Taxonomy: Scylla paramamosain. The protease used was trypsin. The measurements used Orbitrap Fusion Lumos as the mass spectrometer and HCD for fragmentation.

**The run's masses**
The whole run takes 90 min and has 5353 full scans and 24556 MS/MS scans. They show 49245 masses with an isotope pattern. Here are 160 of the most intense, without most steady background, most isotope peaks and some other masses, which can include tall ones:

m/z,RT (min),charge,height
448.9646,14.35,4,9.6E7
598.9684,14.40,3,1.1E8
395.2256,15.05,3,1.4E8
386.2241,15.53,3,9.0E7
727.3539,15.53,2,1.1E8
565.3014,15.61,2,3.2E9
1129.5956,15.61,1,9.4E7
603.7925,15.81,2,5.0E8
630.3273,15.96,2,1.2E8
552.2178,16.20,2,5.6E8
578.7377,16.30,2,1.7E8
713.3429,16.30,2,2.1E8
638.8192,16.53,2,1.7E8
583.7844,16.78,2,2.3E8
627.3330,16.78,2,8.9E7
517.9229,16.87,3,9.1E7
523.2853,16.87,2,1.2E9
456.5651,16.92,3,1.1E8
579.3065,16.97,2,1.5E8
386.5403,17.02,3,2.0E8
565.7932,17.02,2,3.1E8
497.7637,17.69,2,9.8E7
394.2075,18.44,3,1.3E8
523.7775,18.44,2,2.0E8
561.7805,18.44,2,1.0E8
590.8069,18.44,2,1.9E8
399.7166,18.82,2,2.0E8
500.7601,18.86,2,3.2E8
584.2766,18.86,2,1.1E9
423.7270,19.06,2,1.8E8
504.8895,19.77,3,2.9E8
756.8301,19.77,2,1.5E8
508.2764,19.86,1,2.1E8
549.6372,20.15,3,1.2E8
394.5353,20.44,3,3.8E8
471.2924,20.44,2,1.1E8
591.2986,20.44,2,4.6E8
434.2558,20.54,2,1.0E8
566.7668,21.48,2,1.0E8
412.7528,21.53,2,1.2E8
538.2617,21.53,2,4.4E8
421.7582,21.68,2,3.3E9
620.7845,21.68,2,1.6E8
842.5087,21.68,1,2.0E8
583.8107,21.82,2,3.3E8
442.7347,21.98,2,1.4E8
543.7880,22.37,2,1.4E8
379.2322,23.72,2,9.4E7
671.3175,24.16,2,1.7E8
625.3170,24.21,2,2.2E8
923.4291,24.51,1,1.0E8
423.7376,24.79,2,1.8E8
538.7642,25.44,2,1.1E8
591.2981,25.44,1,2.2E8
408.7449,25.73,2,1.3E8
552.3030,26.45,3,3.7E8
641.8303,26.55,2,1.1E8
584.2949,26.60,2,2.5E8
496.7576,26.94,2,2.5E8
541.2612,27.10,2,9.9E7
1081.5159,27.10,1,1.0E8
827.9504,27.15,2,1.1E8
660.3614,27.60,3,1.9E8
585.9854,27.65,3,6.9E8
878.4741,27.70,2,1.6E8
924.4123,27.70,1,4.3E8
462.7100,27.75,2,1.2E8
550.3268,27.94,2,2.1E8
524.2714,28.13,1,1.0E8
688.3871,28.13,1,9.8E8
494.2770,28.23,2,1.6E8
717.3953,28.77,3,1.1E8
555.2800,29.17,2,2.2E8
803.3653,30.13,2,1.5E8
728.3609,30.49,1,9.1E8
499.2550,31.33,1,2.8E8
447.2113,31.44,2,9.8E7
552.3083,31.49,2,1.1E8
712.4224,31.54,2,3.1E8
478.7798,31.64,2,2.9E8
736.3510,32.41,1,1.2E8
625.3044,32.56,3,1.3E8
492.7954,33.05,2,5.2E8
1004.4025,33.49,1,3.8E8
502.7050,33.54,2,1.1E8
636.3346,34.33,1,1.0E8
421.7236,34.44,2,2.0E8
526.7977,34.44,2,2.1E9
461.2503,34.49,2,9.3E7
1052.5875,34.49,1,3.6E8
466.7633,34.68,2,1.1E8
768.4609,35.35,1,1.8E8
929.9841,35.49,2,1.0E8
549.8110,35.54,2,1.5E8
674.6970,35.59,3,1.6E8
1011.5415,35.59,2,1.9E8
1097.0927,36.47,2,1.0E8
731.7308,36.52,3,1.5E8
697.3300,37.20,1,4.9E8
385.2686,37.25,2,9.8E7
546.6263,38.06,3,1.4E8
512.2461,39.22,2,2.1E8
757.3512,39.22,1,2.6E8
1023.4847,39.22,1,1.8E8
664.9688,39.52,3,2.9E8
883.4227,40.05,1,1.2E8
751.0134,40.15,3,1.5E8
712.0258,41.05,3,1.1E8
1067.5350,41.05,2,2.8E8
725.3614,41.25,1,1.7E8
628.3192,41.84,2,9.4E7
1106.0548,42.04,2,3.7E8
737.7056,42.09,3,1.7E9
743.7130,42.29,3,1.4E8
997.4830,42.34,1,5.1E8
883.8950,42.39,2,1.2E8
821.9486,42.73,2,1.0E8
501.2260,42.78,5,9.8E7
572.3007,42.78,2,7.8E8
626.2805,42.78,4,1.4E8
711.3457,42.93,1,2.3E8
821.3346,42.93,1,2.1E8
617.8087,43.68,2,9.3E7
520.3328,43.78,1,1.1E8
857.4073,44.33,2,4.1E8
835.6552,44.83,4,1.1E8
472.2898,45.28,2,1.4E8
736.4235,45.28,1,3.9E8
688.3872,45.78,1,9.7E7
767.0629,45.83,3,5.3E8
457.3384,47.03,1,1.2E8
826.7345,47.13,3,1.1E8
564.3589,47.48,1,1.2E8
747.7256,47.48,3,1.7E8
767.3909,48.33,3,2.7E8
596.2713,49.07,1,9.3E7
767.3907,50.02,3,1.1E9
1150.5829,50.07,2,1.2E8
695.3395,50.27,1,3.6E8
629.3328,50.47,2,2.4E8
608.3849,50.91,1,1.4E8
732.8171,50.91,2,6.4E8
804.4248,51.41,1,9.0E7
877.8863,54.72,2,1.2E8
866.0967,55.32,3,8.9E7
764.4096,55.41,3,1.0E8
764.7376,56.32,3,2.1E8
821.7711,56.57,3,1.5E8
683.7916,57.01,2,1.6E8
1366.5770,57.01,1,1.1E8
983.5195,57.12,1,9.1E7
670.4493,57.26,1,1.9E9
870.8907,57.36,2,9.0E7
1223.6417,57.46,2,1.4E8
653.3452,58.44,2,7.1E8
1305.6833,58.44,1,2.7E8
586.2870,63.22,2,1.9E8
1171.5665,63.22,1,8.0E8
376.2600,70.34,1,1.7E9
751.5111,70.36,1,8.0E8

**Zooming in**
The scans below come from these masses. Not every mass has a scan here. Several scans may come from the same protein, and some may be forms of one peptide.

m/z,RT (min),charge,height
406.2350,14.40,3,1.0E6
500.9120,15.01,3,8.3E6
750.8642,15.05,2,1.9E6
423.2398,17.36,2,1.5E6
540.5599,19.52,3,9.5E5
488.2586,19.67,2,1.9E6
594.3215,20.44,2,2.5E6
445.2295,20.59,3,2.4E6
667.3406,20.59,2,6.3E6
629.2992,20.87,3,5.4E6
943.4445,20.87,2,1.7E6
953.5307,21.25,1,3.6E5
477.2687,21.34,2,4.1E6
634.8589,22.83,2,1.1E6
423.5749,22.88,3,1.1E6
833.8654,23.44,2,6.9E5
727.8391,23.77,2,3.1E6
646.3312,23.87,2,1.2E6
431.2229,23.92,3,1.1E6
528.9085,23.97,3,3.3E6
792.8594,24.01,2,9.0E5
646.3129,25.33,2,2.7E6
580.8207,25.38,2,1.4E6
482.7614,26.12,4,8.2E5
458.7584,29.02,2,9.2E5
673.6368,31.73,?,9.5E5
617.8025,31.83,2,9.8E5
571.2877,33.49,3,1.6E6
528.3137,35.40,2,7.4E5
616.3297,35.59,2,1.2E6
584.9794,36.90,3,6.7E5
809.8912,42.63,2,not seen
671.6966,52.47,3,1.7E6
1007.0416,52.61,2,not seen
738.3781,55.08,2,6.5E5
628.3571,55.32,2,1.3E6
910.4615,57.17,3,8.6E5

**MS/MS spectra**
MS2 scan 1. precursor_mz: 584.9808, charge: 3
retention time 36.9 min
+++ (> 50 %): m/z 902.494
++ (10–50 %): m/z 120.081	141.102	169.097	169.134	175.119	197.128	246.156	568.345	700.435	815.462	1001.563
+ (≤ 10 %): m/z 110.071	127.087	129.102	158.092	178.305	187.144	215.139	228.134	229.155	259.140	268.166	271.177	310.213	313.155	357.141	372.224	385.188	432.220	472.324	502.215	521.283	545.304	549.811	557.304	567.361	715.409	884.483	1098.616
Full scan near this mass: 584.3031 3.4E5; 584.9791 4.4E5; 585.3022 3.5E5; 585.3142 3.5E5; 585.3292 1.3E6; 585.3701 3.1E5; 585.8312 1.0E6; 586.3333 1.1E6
Fragment ions: immonium H (110.071); y1-NH3 (158.092); y1 (175.119); a2 (187.144); b2-H2O (197.128); b2 (215.139); y2 (246.156); y4 (432.220); y5 (545.304); y7 (715.409)
Top hit: TIDTHAGLASAGLLADAR (0.90)
Protein: Proteasome subunit alpha type (O3P69_015101, A0AAW0T3A2)

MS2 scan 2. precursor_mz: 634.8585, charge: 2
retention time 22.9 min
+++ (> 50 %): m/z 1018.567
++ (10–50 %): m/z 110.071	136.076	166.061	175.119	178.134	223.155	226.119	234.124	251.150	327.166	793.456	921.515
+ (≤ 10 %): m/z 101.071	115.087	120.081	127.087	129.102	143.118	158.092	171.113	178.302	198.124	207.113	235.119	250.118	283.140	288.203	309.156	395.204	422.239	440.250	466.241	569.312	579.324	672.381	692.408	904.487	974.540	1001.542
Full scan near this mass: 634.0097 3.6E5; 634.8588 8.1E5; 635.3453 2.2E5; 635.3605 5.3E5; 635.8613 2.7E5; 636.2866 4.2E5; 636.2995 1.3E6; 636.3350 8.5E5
Fragment ions: immonium Q (101.071); immonium H (110.071); immonium Y (136.076); y1-NH3 (158.092); y1 (175.119); int PQ-CO (198.124); a2 (223.155); int PQ (226.119); int HP (235.119); b2 (251.150); int PQT-H2O (309.156); int PQT (327.166); y3 (395.204); int PQTI (440.250); y4 (466.241); y10-H2O^2 (569.312); y5 (579.324); b6-H2O (672.381); y6 (692.408); y7 (793.456); y8-NH3 (904.487); y8 (921.515); y9-NH3 (1001.542); y9 (1018.567)
Top hit: LHPQTIIAGYR (0.99)
Protein: T-complex protein 1 subunit beta (O3P69_019306, A0AAW0SX82)

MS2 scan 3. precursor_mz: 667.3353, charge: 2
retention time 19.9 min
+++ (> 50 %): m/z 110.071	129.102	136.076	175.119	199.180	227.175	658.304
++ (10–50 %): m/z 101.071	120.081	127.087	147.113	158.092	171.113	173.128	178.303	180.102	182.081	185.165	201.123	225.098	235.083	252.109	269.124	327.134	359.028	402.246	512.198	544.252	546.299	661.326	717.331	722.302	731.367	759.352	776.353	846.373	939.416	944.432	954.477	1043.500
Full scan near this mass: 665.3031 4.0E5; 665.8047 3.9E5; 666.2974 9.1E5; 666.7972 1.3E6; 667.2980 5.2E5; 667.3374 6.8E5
Fragment ions: y1-H2O (129.102); y1 (147.113); a2 (199.180); b2 (227.175); y6-CH4SO (658.304); y6 (722.302); y7-CH4SO (759.352); y9-CH4SO (944.432); b9-NH3 (954.477); y10-CH4SO (1043.500)
Top hit: ILVANTPM(ox)DTDK (0.90)
Protein: T-complex protein 1 subunit beta (O3P69_019306, A0AAW0SX82)

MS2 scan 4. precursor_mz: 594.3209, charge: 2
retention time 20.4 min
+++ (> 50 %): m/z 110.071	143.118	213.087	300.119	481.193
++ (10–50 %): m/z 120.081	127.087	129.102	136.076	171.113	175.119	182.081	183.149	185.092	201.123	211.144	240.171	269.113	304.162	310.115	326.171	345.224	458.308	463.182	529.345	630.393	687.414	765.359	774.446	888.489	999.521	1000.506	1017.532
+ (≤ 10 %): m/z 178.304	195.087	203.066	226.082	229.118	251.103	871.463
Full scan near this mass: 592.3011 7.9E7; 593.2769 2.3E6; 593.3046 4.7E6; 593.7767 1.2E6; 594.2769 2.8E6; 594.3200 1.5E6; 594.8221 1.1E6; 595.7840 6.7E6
Fragment ions: a2 (143.118); b2 (171.113); y1 (175.119); y3 (345.224); y4 (458.308); y5 (529.345); y6 (630.393); y7 (687.414); y8 (774.446); y9-NH3 (871.463); y9 (888.489); y10-H2O (999.521); y10-NH3 (1000.506); y10 (1017.532)
Top hit: AVENSGTAIGLR (0.99)
Protein: Proteasome subunit alpha type (O3P69_015101, A0AAW0T3A2)

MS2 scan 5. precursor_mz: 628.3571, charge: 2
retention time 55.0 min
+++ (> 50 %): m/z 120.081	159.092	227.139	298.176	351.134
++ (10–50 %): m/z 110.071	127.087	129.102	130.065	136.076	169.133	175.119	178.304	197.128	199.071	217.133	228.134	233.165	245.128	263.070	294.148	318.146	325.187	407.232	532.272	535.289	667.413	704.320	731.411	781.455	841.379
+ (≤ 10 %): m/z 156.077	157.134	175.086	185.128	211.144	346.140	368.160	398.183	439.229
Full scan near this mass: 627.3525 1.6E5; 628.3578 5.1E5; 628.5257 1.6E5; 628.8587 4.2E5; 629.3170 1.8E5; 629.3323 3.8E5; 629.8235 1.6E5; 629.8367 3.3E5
Fragment ions: y1-H2O (129.102); b2 (227.139); y2 (294.148); b3 (298.176); int LNP (325.187); y3 (407.232); int NPVQ (439.229); y4 (535.289); y6-CH4SO (667.413); y6 (731.411); y7-CH4SO (781.455)
Top hit: (ac)-ALALNPVQIM(ox)K (0.99)
Protein: T-complex protein 1 subunit beta (O3P69_019306, A0AAW0SX82)

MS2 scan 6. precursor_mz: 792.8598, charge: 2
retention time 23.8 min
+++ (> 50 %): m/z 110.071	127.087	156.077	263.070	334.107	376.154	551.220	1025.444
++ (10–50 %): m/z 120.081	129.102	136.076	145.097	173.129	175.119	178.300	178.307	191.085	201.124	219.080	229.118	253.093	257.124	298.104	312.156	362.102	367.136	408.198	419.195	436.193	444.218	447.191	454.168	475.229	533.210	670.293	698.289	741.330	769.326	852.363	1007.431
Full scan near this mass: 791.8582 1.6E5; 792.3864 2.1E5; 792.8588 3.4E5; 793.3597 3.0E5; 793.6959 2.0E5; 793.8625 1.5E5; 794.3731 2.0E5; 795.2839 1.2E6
Fragment ions: immonium H (110.071); immonium F (120.081); y1 (156.077); a2 (201.124); b2 (229.118); y2 (257.124); b3-CH4SO (312.156); int DM(ox)A (334.107); int GGHD (367.136); b3 (376.154); a4 (419.195); int PSGGH (436.193); b4 (447.191); y4 (475.229); int PSGGHD (551.220); y10-H2O (1007.431); y10 (1025.444)
Top hit: LDM(ox)ALPSGGHDFATH (0.99)
Protein: Fibrinogen C-terminal domain-containing protein (O3P69_015306, A0AAW0T5P5)

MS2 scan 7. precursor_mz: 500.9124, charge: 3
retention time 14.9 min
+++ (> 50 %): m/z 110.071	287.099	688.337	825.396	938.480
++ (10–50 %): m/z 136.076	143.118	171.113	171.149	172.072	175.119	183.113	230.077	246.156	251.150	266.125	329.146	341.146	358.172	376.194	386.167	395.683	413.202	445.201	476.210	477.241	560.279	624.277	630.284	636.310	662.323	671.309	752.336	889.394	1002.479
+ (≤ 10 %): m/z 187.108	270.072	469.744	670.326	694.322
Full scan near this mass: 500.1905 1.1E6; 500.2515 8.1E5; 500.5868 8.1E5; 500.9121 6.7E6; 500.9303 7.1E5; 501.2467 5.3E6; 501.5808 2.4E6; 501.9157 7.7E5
Fragment ions: immonium H (110.071); a2 (143.118); b2 (171.113); y1 (175.119); int GND (287.099); int NDV (329.146); y3 (376.194); int GNDV (386.167); y7-CH4SO^2 (413.202); y7^2 (445.201); y4 (477.241); y5-CH4SO (560.279); y5 (624.277); y12-CH4SO^2 (662.323); y6-CH4SO (688.337); y12^2 (694.322); y6 (752.336); y7-CH4SO (825.396); y7 (889.394); y8-CH4SO (938.480); y8 (1002.479)
Top hit: LGNDVLHQM(ox)TNSR (0.99)
Protein: Fibrinogen C-terminal domain-containing protein (O3P69_015306, A0AAW0T5P5)

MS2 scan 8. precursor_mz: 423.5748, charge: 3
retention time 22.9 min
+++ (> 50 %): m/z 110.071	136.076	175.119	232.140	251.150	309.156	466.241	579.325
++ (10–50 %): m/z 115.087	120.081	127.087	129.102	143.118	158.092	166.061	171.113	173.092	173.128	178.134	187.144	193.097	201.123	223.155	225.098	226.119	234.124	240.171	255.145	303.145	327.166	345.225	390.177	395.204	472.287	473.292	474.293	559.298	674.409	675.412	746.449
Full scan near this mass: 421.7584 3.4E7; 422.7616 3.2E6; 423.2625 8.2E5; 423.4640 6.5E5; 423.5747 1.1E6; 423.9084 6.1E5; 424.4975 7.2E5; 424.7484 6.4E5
The same neutral mass as scan 2, in a different charge state and at about the same time. Shared peaks include that scan's b2, y1, y3, y4 and y5.
Fragment ions: immonium H (110.071); immonium Y (136.076); y1-NH3 (158.092); y1 (175.119); a2 (223.155); int PQ (226.119); b2 (251.150); int PQT-H2O (309.156); int PQT (327.166); y3 (395.204); y4 (466.241); b5-H2O (559.298); y5 (579.325)
Top hit: LHPQTIIAGYR (0.99)
Protein: T-complex protein 1 subunit beta (O3P69_019306, A0AAW0SX82)

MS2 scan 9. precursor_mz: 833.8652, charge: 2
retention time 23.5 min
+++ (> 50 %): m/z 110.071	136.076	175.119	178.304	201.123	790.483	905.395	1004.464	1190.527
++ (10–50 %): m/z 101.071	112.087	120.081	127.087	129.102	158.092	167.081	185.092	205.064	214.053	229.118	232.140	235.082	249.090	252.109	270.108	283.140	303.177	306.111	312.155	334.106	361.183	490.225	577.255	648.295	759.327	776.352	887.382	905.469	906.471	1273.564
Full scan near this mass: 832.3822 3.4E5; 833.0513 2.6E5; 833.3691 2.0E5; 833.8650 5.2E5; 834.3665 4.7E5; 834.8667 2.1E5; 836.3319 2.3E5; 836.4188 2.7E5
Fragment ions: immonium Q (101.071); immonium R-NH3 (112.087); y1-NH3 (158.092); y1 (175.119); a2 (201.123); int M(ox)G (205.064); b2 (229.118); y2 (232.140); int TM(ox) (249.090); int TM(ox)G (306.111); b3-H2O (312.155); int M(ox)GE (334.106); y3 (361.183); y4 (490.225); y5 (577.255); y6 (648.295); y7-NH3 (759.327); y7 (776.352); y8-H2O (887.382); y8 (905.395); y9 (1004.464); y11 (1190.527); y12-CH4SO (1273.564)
Top hit: DITM(ox)GEVEQASEEGR (0.99)
Protein: branched-chain-amino-acid transaminase (O3P69_019535, A0AAW0SXE1)

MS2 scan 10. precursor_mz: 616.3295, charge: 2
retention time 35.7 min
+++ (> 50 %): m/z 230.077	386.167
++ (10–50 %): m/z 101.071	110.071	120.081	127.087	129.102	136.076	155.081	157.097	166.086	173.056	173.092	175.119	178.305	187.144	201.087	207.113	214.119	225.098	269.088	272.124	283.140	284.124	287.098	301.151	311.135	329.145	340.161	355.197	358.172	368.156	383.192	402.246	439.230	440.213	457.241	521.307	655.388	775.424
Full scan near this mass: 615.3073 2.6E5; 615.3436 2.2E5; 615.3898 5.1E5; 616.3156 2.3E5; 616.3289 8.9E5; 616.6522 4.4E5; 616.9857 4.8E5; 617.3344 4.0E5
Fragment ions: -
Top hit: not identified

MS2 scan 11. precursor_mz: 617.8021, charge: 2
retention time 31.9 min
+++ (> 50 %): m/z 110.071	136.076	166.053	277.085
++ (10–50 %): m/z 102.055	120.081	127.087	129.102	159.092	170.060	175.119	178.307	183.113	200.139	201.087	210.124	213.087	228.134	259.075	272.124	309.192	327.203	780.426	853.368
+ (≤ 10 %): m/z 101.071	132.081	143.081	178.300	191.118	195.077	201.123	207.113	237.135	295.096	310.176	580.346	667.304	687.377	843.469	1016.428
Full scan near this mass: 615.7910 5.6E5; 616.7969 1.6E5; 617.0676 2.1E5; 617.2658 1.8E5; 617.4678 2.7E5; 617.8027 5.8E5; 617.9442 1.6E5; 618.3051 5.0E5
Fragment ions: a1 (101.071); immonium E (102.055); y1 (166.053); a2 (200.139); b2-H2O (210.124); b2 (228.134); int AAE (272.124); y2-H2O (277.085); y2 (295.096); b3-H2O (309.192); b3-NH3 (310.176); b3 (327.203); b6-H2O (580.346); b8-H2O (780.426)
Top hit: QVVISAAEAAEM(ox) (0.80)
Protein: T-complex protein 1 subunit beta (O3P69_019306, A0AAW0SX82), if the peptide is right

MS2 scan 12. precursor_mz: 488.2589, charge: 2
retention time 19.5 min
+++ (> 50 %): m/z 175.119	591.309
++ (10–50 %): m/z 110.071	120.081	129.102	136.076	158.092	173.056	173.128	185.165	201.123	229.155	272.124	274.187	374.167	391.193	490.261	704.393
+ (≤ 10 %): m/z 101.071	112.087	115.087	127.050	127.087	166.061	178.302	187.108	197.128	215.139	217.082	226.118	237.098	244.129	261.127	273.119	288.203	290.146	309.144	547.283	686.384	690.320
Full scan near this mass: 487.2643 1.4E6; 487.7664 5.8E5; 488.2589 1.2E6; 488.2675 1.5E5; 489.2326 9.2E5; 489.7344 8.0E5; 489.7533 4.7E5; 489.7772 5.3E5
Fragment ions: immonium R-NH3 (112.087); y1-NH3 (158.092); b2 (173.056); int TV-CO (173.128); y1 (175.119); int IT-H2O (197.128); int TV (201.123); int IT (215.139); int TD (217.082); a3 (244.129); b3 (272.124); y2-NH3 (273.119); y2 (290.146); y3-NH3 (374.167); y3 (391.193); y4 (490.261); y5 (591.309); y6 (704.393)
Top hit: GDVITVTDR (0.99)
Protein: Protein E(Sev)2B (O3P69_008092, A0AAW0T046)

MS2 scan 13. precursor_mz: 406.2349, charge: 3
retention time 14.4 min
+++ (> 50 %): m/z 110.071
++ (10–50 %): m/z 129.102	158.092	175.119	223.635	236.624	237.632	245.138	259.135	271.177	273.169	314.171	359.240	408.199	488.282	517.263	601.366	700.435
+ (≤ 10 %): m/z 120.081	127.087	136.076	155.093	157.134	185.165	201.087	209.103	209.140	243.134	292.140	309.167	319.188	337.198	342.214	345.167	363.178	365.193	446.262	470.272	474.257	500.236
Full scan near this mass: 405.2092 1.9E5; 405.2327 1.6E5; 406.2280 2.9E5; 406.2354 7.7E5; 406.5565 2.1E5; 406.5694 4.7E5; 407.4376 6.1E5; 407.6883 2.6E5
Fragment ions: immonium H (110.071); y1-NH3 (158.092); y1 (175.119); int EA (201.087); int AH (209.103); int IE (243.134); b4^2 (259.135); y2-NH3 (271.177); b2-NH3 (292.140); b2 (309.167); int IEA (314.171); y3-NH3 (342.214); y3 (359.240); b3-NH3 (363.178); y4-H2O (470.272); y4 (488.282); b4-NH3 (500.236); b4 (517.263); y5 (601.366); y6 (700.435)
Top hit: HK(carb)AHVIEALR (0.75) / (carb)-HKAHVIEALR (0.15)
Same sequence; the site is what is uncertain.
Protein: Ribosomal protein L10 (D2DSZ1)

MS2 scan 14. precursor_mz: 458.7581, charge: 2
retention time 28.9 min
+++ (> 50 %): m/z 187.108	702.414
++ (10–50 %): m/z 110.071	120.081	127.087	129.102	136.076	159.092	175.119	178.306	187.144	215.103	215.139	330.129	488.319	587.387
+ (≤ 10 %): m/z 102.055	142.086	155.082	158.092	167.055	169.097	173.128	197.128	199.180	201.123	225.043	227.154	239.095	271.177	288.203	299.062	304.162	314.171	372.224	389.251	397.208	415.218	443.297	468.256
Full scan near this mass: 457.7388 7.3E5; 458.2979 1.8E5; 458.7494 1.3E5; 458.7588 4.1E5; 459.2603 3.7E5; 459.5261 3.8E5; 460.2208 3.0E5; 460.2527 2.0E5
Fragment ions: y1-NH3 (158.092); int VT-CO (173.128); y1 (175.119); a2 (187.108); int TI-CO (187.144); int TI-H2O (197.128); int VT (201.123); b2 (215.103); int TI (215.139); y2-NH3 (271.177); y2 (288.203); int VDV (314.171); b3 (330.129); y3-NH3 (372.224); y3 (389.251); int DVVT (415.218); y4 (488.319); y5 (587.387); y6 (702.414)
Top hit: DVDVVTIR (0.99)
Protein: Isocitrate dehydrogenase [NAD] subunit, mitochondrial (O3P69_011503, A0AAW0T9F0)

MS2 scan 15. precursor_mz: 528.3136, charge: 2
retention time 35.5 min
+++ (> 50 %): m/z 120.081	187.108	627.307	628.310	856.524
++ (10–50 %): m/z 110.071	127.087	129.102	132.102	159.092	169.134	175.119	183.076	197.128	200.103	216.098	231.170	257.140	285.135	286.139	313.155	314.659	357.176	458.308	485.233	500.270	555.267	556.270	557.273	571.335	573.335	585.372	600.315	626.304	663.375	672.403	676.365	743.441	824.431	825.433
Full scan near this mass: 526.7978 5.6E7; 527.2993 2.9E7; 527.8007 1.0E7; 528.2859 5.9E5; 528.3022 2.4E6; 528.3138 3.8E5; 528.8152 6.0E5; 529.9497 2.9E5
Fragment ions: y1 (175.119); b2-NH3 (183.076); b2 (200.103); int AVD (286.139); int AVDA (357.176); y4 (458.308); y5 (573.335); y6 (672.403); y7 (743.441); y8 (856.524)
Top hit: AQLAVDAVLR (0.99)
Protein: T-complex protein 1 subunit beta (O3P69_019306, A0AAW0SX82)

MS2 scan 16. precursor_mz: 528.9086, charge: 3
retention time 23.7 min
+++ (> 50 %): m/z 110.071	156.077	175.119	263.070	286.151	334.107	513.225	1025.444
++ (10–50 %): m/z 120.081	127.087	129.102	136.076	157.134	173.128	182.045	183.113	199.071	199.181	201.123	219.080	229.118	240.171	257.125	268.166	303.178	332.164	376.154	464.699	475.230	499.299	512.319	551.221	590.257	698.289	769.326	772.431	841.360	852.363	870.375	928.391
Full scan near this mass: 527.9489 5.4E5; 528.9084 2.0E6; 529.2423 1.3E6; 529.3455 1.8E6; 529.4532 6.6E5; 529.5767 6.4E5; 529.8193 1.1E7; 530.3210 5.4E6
The same neutral mass as scan 6, at another charge and at about the same time. Shared peaks include scan 6's b2, b3, y1, y2, y4 and y10.
Fragment ions: immonium H (110.071); immonium F (120.081); y1 (156.077); a2 (201.123); int M(ox)A (219.080); b2 (229.118); y2 (257.125); int DM(ox) (263.070); int M(ox)AL (332.164); int DM(ox)A (334.107); b3 (376.154); y9^2 (464.699); y4 (475.230); y10^2 (513.225); int PSGGHD (551.221); y5 (590.257); y8 (841.360); y9 (928.391); y10 (1025.444)
Top hit: LDM(ox)ALPSGGHDFATH (0.99)
Protein: Fibrinogen C-terminal domain-containing protein (O3P69_015306, A0AAW0T5P5)

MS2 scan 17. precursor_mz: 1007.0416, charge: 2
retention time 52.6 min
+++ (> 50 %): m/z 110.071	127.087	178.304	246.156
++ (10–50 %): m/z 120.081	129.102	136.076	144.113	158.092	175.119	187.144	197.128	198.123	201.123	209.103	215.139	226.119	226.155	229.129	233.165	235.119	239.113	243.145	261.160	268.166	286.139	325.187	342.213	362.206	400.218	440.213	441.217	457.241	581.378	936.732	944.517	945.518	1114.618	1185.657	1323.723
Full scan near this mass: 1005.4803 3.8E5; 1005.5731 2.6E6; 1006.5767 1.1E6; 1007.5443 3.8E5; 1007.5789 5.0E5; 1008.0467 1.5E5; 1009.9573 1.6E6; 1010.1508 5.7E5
Fragment ions: immonium H (110.071); immonium F (120.081); y1-NH3 (158.092); y1 (175.119); int TI-CO (187.144); int TI-H2O (197.128); int HA (209.103); int TI (215.139); y2-NH3 (229.129); a2 (233.165); int TH (239.113); y2 (246.156); b2 (261.160); b3 (362.206); y10 (944.517); y10 isotope (945.518); y12 (1114.618); y13 (1185.657)
Top hit: IFTIDTHAGLASAGLLADAR (0.90)
Protein: Proteasome subunit alpha type (O3P69_015101, A0AAW0T3A2)

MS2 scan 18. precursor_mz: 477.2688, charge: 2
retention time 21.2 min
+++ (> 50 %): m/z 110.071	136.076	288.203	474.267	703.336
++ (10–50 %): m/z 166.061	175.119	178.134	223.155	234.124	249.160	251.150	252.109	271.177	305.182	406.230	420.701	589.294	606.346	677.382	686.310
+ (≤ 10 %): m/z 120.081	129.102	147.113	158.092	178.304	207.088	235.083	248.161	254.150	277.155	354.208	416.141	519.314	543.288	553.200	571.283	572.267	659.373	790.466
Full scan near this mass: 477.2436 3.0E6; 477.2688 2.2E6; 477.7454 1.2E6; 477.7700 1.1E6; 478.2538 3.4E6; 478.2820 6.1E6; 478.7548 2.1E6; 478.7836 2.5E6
Fragment ions: y1-H2O (129.102); immonium Y (136.076); y1 (147.113); y2 (248.161); a2 (249.160); b2 (277.155); y3 (305.182); y4 (406.230); y5 (519.314); y6 (606.346); y7-H2O (659.373); y7 (677.382); y8 (790.466)
Top hit: YLASLTGTK (0.99)
Protein: Fibrinogen C-terminal domain-containing protein (O3P69_015306, A0AAW0T5P5)

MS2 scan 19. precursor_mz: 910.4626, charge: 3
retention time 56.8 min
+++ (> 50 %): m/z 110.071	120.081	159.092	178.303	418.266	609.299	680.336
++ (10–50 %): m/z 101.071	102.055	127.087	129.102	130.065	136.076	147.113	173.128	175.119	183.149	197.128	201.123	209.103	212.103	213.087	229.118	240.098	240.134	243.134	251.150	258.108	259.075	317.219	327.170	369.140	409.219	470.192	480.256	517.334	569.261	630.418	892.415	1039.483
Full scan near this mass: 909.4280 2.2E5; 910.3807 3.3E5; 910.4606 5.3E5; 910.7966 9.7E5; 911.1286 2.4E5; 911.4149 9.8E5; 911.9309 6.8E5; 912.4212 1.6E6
Fragment ions: immonium Q (101.071); immonium E (102.055); immonium H (110.071); immonium F (120.081); y1-H2O (129.102); y1 (147.113); y4-NH3^2 (201.123); int HA (209.103); int PD (213.087); int VE (229.118); int EQ-H2O (240.098); int EI (243.134); int IH (251.150); int EQ (258.108); y3 (317.219); b4 (409.219); y4 (418.266); b5 (480.256); y5 (517.334); b6 (609.299); y6 (630.418); b7 (680.336); b9 (892.415); b10 (1039.483)
Top hit: SAIHAEAPDFVEM(ox)SVEQEILVTGIK (0.90)
Protein: ATP synthase subunit beta (O3P69_008867, A0AAW0TPS3)

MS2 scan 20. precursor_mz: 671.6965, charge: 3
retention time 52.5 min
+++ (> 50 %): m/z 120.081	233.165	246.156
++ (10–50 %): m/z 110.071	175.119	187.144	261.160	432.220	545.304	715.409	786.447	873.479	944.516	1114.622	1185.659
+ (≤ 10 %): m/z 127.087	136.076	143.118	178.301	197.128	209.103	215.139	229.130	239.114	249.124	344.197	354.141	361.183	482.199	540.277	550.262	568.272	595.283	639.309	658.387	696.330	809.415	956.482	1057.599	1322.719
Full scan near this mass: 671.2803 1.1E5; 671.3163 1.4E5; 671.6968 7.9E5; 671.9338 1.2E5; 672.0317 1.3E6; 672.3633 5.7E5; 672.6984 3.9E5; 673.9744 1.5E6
The same neutral mass as scan 17, in a different charge state and at about the same time. Recurring here: scan 17's b2, y1, y2, y10, y12 and y13.
Fragment ions: immonium H (110.071); immonium F (120.081); y1 (175.119); int TI-CO (187.144); int TI-H2O (197.128); int HA (209.103); int TI (215.139); y2-NH3 (229.130); a2 (233.165); int TH (239.114); y2 (246.156); int FT (249.124); b2 (261.160); b3-H2O (344.197); int DTH (354.141); y3 (361.183); y4 (432.220); y5 (545.304); y6 (658.387); y7 (715.409); y8 (786.447); y9 (873.479); y10 (944.516); b9 (956.482); y11 (1057.599); y12 (1114.622); y13 (1185.659); y14 (1322.719)
Top hit: IFTIDTHAGLASAGLLADAR (0.99)
Protein: Proteasome subunit alpha type (O3P69_015101, A0AAW0T3A2)

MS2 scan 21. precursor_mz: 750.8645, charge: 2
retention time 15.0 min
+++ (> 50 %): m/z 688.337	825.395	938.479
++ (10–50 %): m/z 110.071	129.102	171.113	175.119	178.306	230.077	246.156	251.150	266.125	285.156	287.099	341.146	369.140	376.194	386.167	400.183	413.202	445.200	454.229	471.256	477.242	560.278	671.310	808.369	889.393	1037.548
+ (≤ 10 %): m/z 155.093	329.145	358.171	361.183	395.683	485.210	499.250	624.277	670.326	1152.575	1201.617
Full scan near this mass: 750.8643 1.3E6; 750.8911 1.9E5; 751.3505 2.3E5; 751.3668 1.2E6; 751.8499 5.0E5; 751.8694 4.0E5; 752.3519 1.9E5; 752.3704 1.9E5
The same neutral mass as scan 7, at another charge and at about the same time. Shared peaks include scan 7's b2, y1, y3, y4, y5, y7 and y7^2.
Fragment ions: immonium H (110.071); b2 (171.113); y1 (175.119); b3 (285.156); int GND (287.099); int NDV (329.145); y3 (376.194); int GNDV (386.167); b4 (400.183); y7-CH4SO^2 (413.202); y7^2 (445.200); a5 (471.256); y4 (477.242); b5 (499.250); y5-CH4SO (560.278); y5 (624.277); y6-CH4SO (688.337); y7-CH4SO (825.395); y7 (889.393); y8-CH4SO (938.479); y9-CH4SO (1037.548); y10-CH4SO (1152.575)
Top hit: LGNDVLHQM(ox)TNSR (0.99)
Protein: Fibrinogen C-terminal domain-containing protein (O3P69_015306, A0AAW0T5P5)

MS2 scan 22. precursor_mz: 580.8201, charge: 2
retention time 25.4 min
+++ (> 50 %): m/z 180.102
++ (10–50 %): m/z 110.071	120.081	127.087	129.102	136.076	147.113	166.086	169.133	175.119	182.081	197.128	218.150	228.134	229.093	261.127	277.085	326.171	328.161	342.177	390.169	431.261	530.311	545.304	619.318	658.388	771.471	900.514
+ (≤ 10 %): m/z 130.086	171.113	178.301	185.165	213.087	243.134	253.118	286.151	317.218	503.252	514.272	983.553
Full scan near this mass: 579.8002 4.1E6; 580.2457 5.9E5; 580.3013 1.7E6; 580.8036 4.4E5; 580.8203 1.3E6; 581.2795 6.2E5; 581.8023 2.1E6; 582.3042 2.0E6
Fragment ions: y1-H2O (129.102); y1-NH3 (130.086); y1 (147.113); b2-CH4SO (197.128); y2 (218.150); b2 (261.127); y3 (317.218); b3-CH4SO (326.171); int NNV (328.161); int INN (342.177); b3 (390.169); y4 (431.261); b4 (503.252); y5 (545.304); y6 (658.388); y7 (771.471); y8 (900.514); y9-CH4SO (983.553)
Top hit: IM(ox)ELINNVAK (0.99)
Protein: ATP synthase subunit beta (O3P69_008867, A0AAW0TPS3)

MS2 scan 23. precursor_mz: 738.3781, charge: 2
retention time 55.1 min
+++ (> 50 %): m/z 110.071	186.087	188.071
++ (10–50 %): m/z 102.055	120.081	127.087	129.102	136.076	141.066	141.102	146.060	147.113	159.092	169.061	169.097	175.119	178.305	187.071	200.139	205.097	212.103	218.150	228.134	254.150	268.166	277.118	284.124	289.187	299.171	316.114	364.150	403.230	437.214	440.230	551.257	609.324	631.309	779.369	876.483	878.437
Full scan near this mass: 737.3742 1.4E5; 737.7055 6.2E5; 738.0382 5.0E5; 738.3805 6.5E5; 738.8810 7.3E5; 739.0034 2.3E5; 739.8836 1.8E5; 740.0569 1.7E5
Fragment ions: immonium E (102.055); immonium F (120.081); y1-H2O (129.102); y1 (147.113); immonium W (159.092); b2-NH3 (169.061); b2 (186.087); int PAV (268.166); int DPA (284.124); b3 (299.171); int SEF (364.150); y5 (609.324); int PAVSEF (631.309); y8 (876.483)
Top hit: ANLWDPAVSEFVK (0.70)
Protein: Fructose-1,6-bisphosphatase isozyme 2 (FBP, A0A5B9RF27), if the peptide is right

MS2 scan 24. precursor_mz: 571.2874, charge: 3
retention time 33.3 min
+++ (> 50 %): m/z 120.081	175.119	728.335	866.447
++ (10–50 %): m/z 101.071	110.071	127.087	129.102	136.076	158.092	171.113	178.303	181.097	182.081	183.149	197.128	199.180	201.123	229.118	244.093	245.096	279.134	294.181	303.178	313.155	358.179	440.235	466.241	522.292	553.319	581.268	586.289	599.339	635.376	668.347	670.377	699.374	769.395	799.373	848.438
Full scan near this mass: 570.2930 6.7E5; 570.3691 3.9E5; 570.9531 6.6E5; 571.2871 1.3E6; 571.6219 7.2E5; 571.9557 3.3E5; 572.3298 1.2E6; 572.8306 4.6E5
Fragment ions: immonium Q (101.071); immonium H (110.071); y1-NH3 (158.092); y1 (175.119); b2-CH4SO (181.097); b2 (245.096); b3-CH4SO (294.181); y2 (303.178); b3 (358.179); y3 (440.235); b5-CH4SO (522.292); y4 (553.319); b5 (586.289); b6-CH4SO (635.376); y5 (668.347); b6 (699.374); y6 (769.395); y7-H2O (848.438); y7 (866.447)
Top hit: M(ox)PILDIM(ox)PTDIHQR (0.99)
Protein: Fructose-1,6-bisphosphatase isozyme 2 (FBP, A0A5B9RF27)
Another precursor seems to contribute: KLELDANQAFDQYR [z=3] - y3 (466.241); y4 (581.268); b5 (599.339); b6 (670.377); y5 (728.335); y6 (799.373)

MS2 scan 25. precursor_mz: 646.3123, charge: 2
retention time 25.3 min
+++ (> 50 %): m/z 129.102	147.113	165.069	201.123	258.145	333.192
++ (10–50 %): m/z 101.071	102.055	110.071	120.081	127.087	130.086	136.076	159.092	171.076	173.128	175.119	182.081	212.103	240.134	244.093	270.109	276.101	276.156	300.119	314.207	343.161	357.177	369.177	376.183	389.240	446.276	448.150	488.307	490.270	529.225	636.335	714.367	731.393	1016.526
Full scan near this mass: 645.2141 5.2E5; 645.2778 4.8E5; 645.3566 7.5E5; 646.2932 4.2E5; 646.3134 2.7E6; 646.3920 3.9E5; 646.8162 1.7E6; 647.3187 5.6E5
Fragment ions: immonium Q (101.071); immonium E (102.055); y1-H2O (129.102); y1-NH3 (130.086); y1 (147.113); b2-CH4SO (212.103); y2-H2O (258.145); b2 (276.101); y2 (276.156); int QDV (343.161); int DIQ (357.177); y3 (389.240); b4 (448.150); y4 (488.307); y6-NH3 (714.367); y6 (731.393); y9 (1016.526)
Top hit: M(ox)QGDIQDVIEK (0.99)
Protein: ATP synthase subunit beta (O3P69_008867, A0AAW0TPS3)

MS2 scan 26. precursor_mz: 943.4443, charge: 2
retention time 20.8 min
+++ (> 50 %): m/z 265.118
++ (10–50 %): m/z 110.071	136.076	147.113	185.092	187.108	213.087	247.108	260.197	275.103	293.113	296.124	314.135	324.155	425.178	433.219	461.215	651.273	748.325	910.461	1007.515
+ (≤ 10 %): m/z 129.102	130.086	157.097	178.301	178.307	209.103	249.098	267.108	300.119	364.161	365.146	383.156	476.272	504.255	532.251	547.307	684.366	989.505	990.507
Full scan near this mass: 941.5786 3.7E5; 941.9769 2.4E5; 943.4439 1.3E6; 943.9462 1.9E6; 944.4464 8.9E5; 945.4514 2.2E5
Fragment ions: immonium H (110.071); y1-H2O (129.102); y1-NH3 (130.086); immonium Y (136.076); y1 (147.113); int SP-CO (157.097); int SP (185.092); int VS (187.108); int HA (209.103); int PD (213.087); int EH-H2O (249.098); y2 (260.197); a2 (265.118); int EH (267.108); b2-H2O (275.103); b2 (293.113); int PDT-H2O (296.124); int SPD (300.119); int PDT (314.135); int PPE (324.155); int PEH (364.161); int HATD (425.178); int PPEH (461.215); y4 (476.272); int PPEHA (532.251); y5 (547.307); int PEHATD (651.273); y6 (684.366); y8 (910.461); y9-H2O (989.505); y9-H2O isotope (990.507); y9 (1007.515)
Top hit: EYVSPDTSPPEHATDIK (0.99)
Protein: Fibrinogen C-terminal domain-containing protein (O3P69_015306, A0AAW0T5P5)

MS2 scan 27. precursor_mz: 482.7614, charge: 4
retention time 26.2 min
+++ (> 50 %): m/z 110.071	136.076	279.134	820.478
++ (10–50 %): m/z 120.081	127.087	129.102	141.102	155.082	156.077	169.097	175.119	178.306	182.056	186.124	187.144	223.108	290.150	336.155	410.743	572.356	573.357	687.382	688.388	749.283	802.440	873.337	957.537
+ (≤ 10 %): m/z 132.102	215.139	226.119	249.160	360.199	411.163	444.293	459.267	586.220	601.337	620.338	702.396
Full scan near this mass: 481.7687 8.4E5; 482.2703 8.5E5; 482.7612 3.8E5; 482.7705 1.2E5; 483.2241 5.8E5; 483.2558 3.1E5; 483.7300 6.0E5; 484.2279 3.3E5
Fragment ions: immonium H (110.071); immonium F (120.081); y1 (175.119); a2 (186.124); y8^2 (410.743); y4 (444.293); y12^2 (620.338); y8 (820.478); y9 (957.537)
Top hit: NVTINFGPQHPAAHGVLR (0.90)
Protein: Complex I-49kD (O3P69_011595, A0AAW0T8G9)

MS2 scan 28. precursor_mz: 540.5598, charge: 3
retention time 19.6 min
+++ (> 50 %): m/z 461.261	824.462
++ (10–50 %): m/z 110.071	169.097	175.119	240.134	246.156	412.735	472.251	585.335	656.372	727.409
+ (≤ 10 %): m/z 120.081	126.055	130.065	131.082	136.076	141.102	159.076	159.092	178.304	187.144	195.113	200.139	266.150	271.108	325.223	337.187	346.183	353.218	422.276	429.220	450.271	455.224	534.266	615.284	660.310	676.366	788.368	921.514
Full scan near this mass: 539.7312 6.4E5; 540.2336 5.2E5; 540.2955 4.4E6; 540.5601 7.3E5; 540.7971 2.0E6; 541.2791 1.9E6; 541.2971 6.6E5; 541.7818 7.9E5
Fragment ions: -
Top hit: no reliable match

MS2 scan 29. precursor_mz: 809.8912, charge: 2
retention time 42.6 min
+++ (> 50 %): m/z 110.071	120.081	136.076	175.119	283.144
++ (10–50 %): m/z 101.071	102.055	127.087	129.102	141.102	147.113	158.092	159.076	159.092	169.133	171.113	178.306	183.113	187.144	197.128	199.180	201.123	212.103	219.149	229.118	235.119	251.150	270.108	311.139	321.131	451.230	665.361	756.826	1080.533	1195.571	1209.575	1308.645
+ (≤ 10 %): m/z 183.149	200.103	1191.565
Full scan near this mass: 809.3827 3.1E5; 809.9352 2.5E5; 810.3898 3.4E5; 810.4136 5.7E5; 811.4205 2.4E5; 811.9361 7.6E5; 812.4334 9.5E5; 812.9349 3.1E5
Fragment ions: immonium Q (101.071); immonium E (102.055); immonium F (120.081); immonium Y (136.076); y1-NH3 (158.092); int GT (159.076); y1 (175.119); int VE-CO (201.123); int VE (229.118); a2 (283.144); b2 (311.139); y3 (451.230); y5 (665.361); y9 (1080.533); y10-H2O (1191.565); y10 (1209.575); y11 (1308.645)
Top hit: YFVEGTQETLFER (0.99)
Protein: 3-hydroxyanthranilate 3,4-dioxygenase (O3P69_000877, A0AAW0UV65)

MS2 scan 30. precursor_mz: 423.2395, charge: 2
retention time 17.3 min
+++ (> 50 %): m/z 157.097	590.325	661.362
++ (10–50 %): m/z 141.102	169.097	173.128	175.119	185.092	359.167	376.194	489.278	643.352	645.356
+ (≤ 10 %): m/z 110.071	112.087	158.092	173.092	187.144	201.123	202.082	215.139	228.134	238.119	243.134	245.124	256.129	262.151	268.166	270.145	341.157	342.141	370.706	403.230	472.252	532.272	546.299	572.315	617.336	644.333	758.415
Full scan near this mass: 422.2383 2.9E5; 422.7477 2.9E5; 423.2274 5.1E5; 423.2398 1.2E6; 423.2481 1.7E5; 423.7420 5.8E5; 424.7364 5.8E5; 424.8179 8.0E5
Fragment ions: immonium R-NH3 (112.087); y1-NH3 (158.092); a2 (173.128); y1 (175.119); b2 (201.123); y3 (403.230); y4 (532.272); y5 (645.356)
Top hit: TVIEVER (0.95)
Protein: Fructose-1,6-bisphosphatase isozyme 2 (FBP, A0A5B9RF27)

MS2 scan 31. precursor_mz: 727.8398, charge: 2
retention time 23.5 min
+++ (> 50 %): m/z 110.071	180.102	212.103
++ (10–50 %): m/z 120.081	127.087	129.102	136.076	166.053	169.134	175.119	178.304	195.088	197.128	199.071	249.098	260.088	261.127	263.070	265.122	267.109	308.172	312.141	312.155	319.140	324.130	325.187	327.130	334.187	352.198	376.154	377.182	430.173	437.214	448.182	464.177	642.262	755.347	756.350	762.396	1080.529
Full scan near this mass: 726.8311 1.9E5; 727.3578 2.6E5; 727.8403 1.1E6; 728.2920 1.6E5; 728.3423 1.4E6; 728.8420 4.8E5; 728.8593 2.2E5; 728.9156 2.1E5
Fragment ions: immonium H (110.071); immonium Y (136.076); b2-CH4SO (197.128); b2 (261.127); int IGH (308.172); b3-CH4SO (312.155); y2 (319.140); int GHE (324.130); int PNI (325.187); int DPN (327.130); b3 (376.154); y3-H2O (430.173); int IGHE (437.214); y3 (448.182); y5 (642.262); y6 (755.347)
Top hit: IM(ox)DPNIIGHEHY (0.99)
Protein: ATP synthase subunit beta (O3P69_008867, A0AAW0TPS3)

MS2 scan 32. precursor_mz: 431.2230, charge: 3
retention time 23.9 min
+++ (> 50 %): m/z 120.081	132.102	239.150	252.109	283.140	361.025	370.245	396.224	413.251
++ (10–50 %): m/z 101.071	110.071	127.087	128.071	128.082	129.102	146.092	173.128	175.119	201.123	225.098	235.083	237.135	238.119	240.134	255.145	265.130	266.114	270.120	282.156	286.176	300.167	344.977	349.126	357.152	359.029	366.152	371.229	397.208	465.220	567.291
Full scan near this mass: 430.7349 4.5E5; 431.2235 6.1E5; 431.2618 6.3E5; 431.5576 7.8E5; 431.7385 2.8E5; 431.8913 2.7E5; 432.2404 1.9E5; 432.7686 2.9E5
Fragment ions: immonium H (110.071); immonium F (120.081); b2-NH3 (235.083); b2 (252.109); y2 (270.120); b3-NH3 (349.126); y3 (357.152); b3 (366.152); b4 (465.220); y5 (567.291)
Top hit: NHNVFIPISHN (0.99)
Protein: Cryptocyanin (O3P69_003801, A0AAW0UGX5)

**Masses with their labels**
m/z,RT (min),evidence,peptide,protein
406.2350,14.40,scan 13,HK(carb)AHVIEALR (site uncertain),Ribosomal protein L10 (D2DSZ1)
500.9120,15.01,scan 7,LGNDVLHQM(ox)TNSR,Fibrinogen C-terminal domain-containing protein (A0AAW0T5P5)
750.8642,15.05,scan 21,LGNDVLHQM(ox)TNSR,Fibrinogen C-terminal domain-containing protein (A0AAW0T5P5)
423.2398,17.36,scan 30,TVIEVER,FBP
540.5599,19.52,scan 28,unassigned,-
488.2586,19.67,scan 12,GDVITVTDR,Protein E(Sev)2B (A0AAW0T046)
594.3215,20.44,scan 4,AVENSGTAIGLR,Proteasome subunit alpha type (A0AAW0T3A2)
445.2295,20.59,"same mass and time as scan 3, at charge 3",ILVANTPM(ox)DTDK,T-complex protein 1 subunit beta (A0AAW0SX82)
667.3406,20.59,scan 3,ILVANTPM(ox)DTDK,T-complex protein 1 subunit beta (A0AAW0SX82)
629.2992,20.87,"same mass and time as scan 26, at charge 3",EYVSPDTSPPEHATDIK,Fibrinogen C-terminal domain-containing protein (A0AAW0T5P5)
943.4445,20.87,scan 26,EYVSPDTSPPEHATDIK,Fibrinogen C-terminal domain-containing protein (A0AAW0T5P5)
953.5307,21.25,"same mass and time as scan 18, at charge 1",YLASLTGTK,Fibrinogen C-terminal domain-containing protein (A0AAW0T5P5)
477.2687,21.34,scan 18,YLASLTGTK,Fibrinogen C-terminal domain-containing protein (A0AAW0T5P5)
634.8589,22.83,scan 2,LHPQTIIAGYR,T-complex protein 1 subunit beta (A0AAW0SX82)
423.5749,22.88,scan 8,LHPQTIIAGYR,T-complex protein 1 subunit beta (A0AAW0SX82)
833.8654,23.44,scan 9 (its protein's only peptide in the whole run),DITM(ox)GEVEQASEEGR,branched-chain-amino-acid transaminase (A0AAW0SXE1) (rests on one peptide)
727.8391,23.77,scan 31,IM(ox)DPNIIGHEHY,ATP synthase subunit beta (A0AAW0TPS3)
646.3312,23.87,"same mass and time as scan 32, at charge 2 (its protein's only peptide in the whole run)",NHNVFIPISHN,Cryptocyanin (A0AAW0UGX5) (rests on one peptide)
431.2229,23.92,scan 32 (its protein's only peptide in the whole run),NHNVFIPISHN,Cryptocyanin (A0AAW0UGX5) (rests on one peptide)
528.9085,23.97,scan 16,LDM(ox)ALPSGGHDFATH,Fibrinogen C-terminal domain-containing protein (A0AAW0T5P5)
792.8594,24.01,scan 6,LDM(ox)ALPSGGHDFATH,Fibrinogen C-terminal domain-containing protein (A0AAW0T5P5)
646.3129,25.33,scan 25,M(ox)QGDIQDVIEK,ATP synthase subunit beta (A0AAW0TPS3)
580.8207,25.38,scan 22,IM(ox)ELINNVAK,ATP synthase subunit beta (A0AAW0TPS3)
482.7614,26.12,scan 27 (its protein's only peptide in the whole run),NVTINFGPQHPAAHGVLR,Complex I-49kD (A0AAW0T8G9) (rests on one peptide)
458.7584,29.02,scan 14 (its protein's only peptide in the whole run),DVDVVTIR,"Isocitrate dehydrogenase [NAD] subunit, mitochondrial (A0AAW0T9F0) (rests on one peptide)"
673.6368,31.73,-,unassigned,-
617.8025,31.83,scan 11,QVVISAAEAAEM(ox) (uncertain),"T-complex protein 1 subunit beta (A0AAW0SX82), if the peptide is right"
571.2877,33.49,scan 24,M(ox)PILDIM(ox)PTDIHQR,FBP
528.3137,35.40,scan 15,AQLAVDAVLR,T-complex protein 1 subunit beta (A0AAW0SX82)
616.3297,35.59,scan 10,unassigned,-
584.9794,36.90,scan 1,TIDTHAGLASAGLLADAR,Proteasome subunit alpha type (A0AAW0T3A2)
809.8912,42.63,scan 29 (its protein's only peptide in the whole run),YFVEGTQETLFER,"3-hydroxyanthranilate 3,4-dioxygenase (A0AAW0UV65) (rests on one peptide)"
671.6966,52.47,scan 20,IFTIDTHAGLASAGLLADAR,Proteasome subunit alpha type (A0AAW0T3A2)
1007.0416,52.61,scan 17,IFTIDTHAGLASAGLLADAR,Proteasome subunit alpha type (A0AAW0T3A2)
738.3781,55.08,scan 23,ANLWDPAVSEFVK (uncertain),"FBP, if the peptide is right"
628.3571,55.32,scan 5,(ac)-ALALNPVQIM(ox)K,T-complex protein 1 subunit beta (A0AAW0SX82)
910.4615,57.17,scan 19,SAIHAEAPDFVEM(ox)SVEQEILVTGIK,ATP synthase subunit beta (A0AAW0TPS3)

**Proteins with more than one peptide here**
- Scans 1, 4, 17 and 20: 3 peptides of Proteasome subunit alpha type (O3P69_015101, A0AAW0T3A2). These scans cover residues 30-41 and 67-86 of its 254 residues.
- Scans 2, 3, 5, 8 and 15: 4 peptides of T-complex protein 1 subunit beta (O3P69_019306, A0AAW0SX82). These scans cover residues 2-12, 109-119, 168-177 and 225-236 of its 523 residues. Scan 11 may belong here too.
- Scans 6, 7, 16, 18, 21 and 26: 4 peptides of Fibrinogen C-terminal domain-containing protein (O3P69_015306, A0AAW0T5P5). These scans cover residues 119-135, 223-235, 241-255 and 267-275 of its 377 residues.
- Scans 19, 22, 25 and 31: 4 peptides of ATP synthase subunit beta (O3P69_008867, A0AAW0TPS3). These scans cover residues 161-185, 213-222, 404-415 and 506-516 of its 525 residues.
- Scans 24 and 30: 2 peptides of Fructose-1,6-bisphosphatase isozyme 2 (FBP, A0A5B9RF27). These scans cover residues 104-110 and 299-312 of its 335 residues. Scan 23 may belong here too.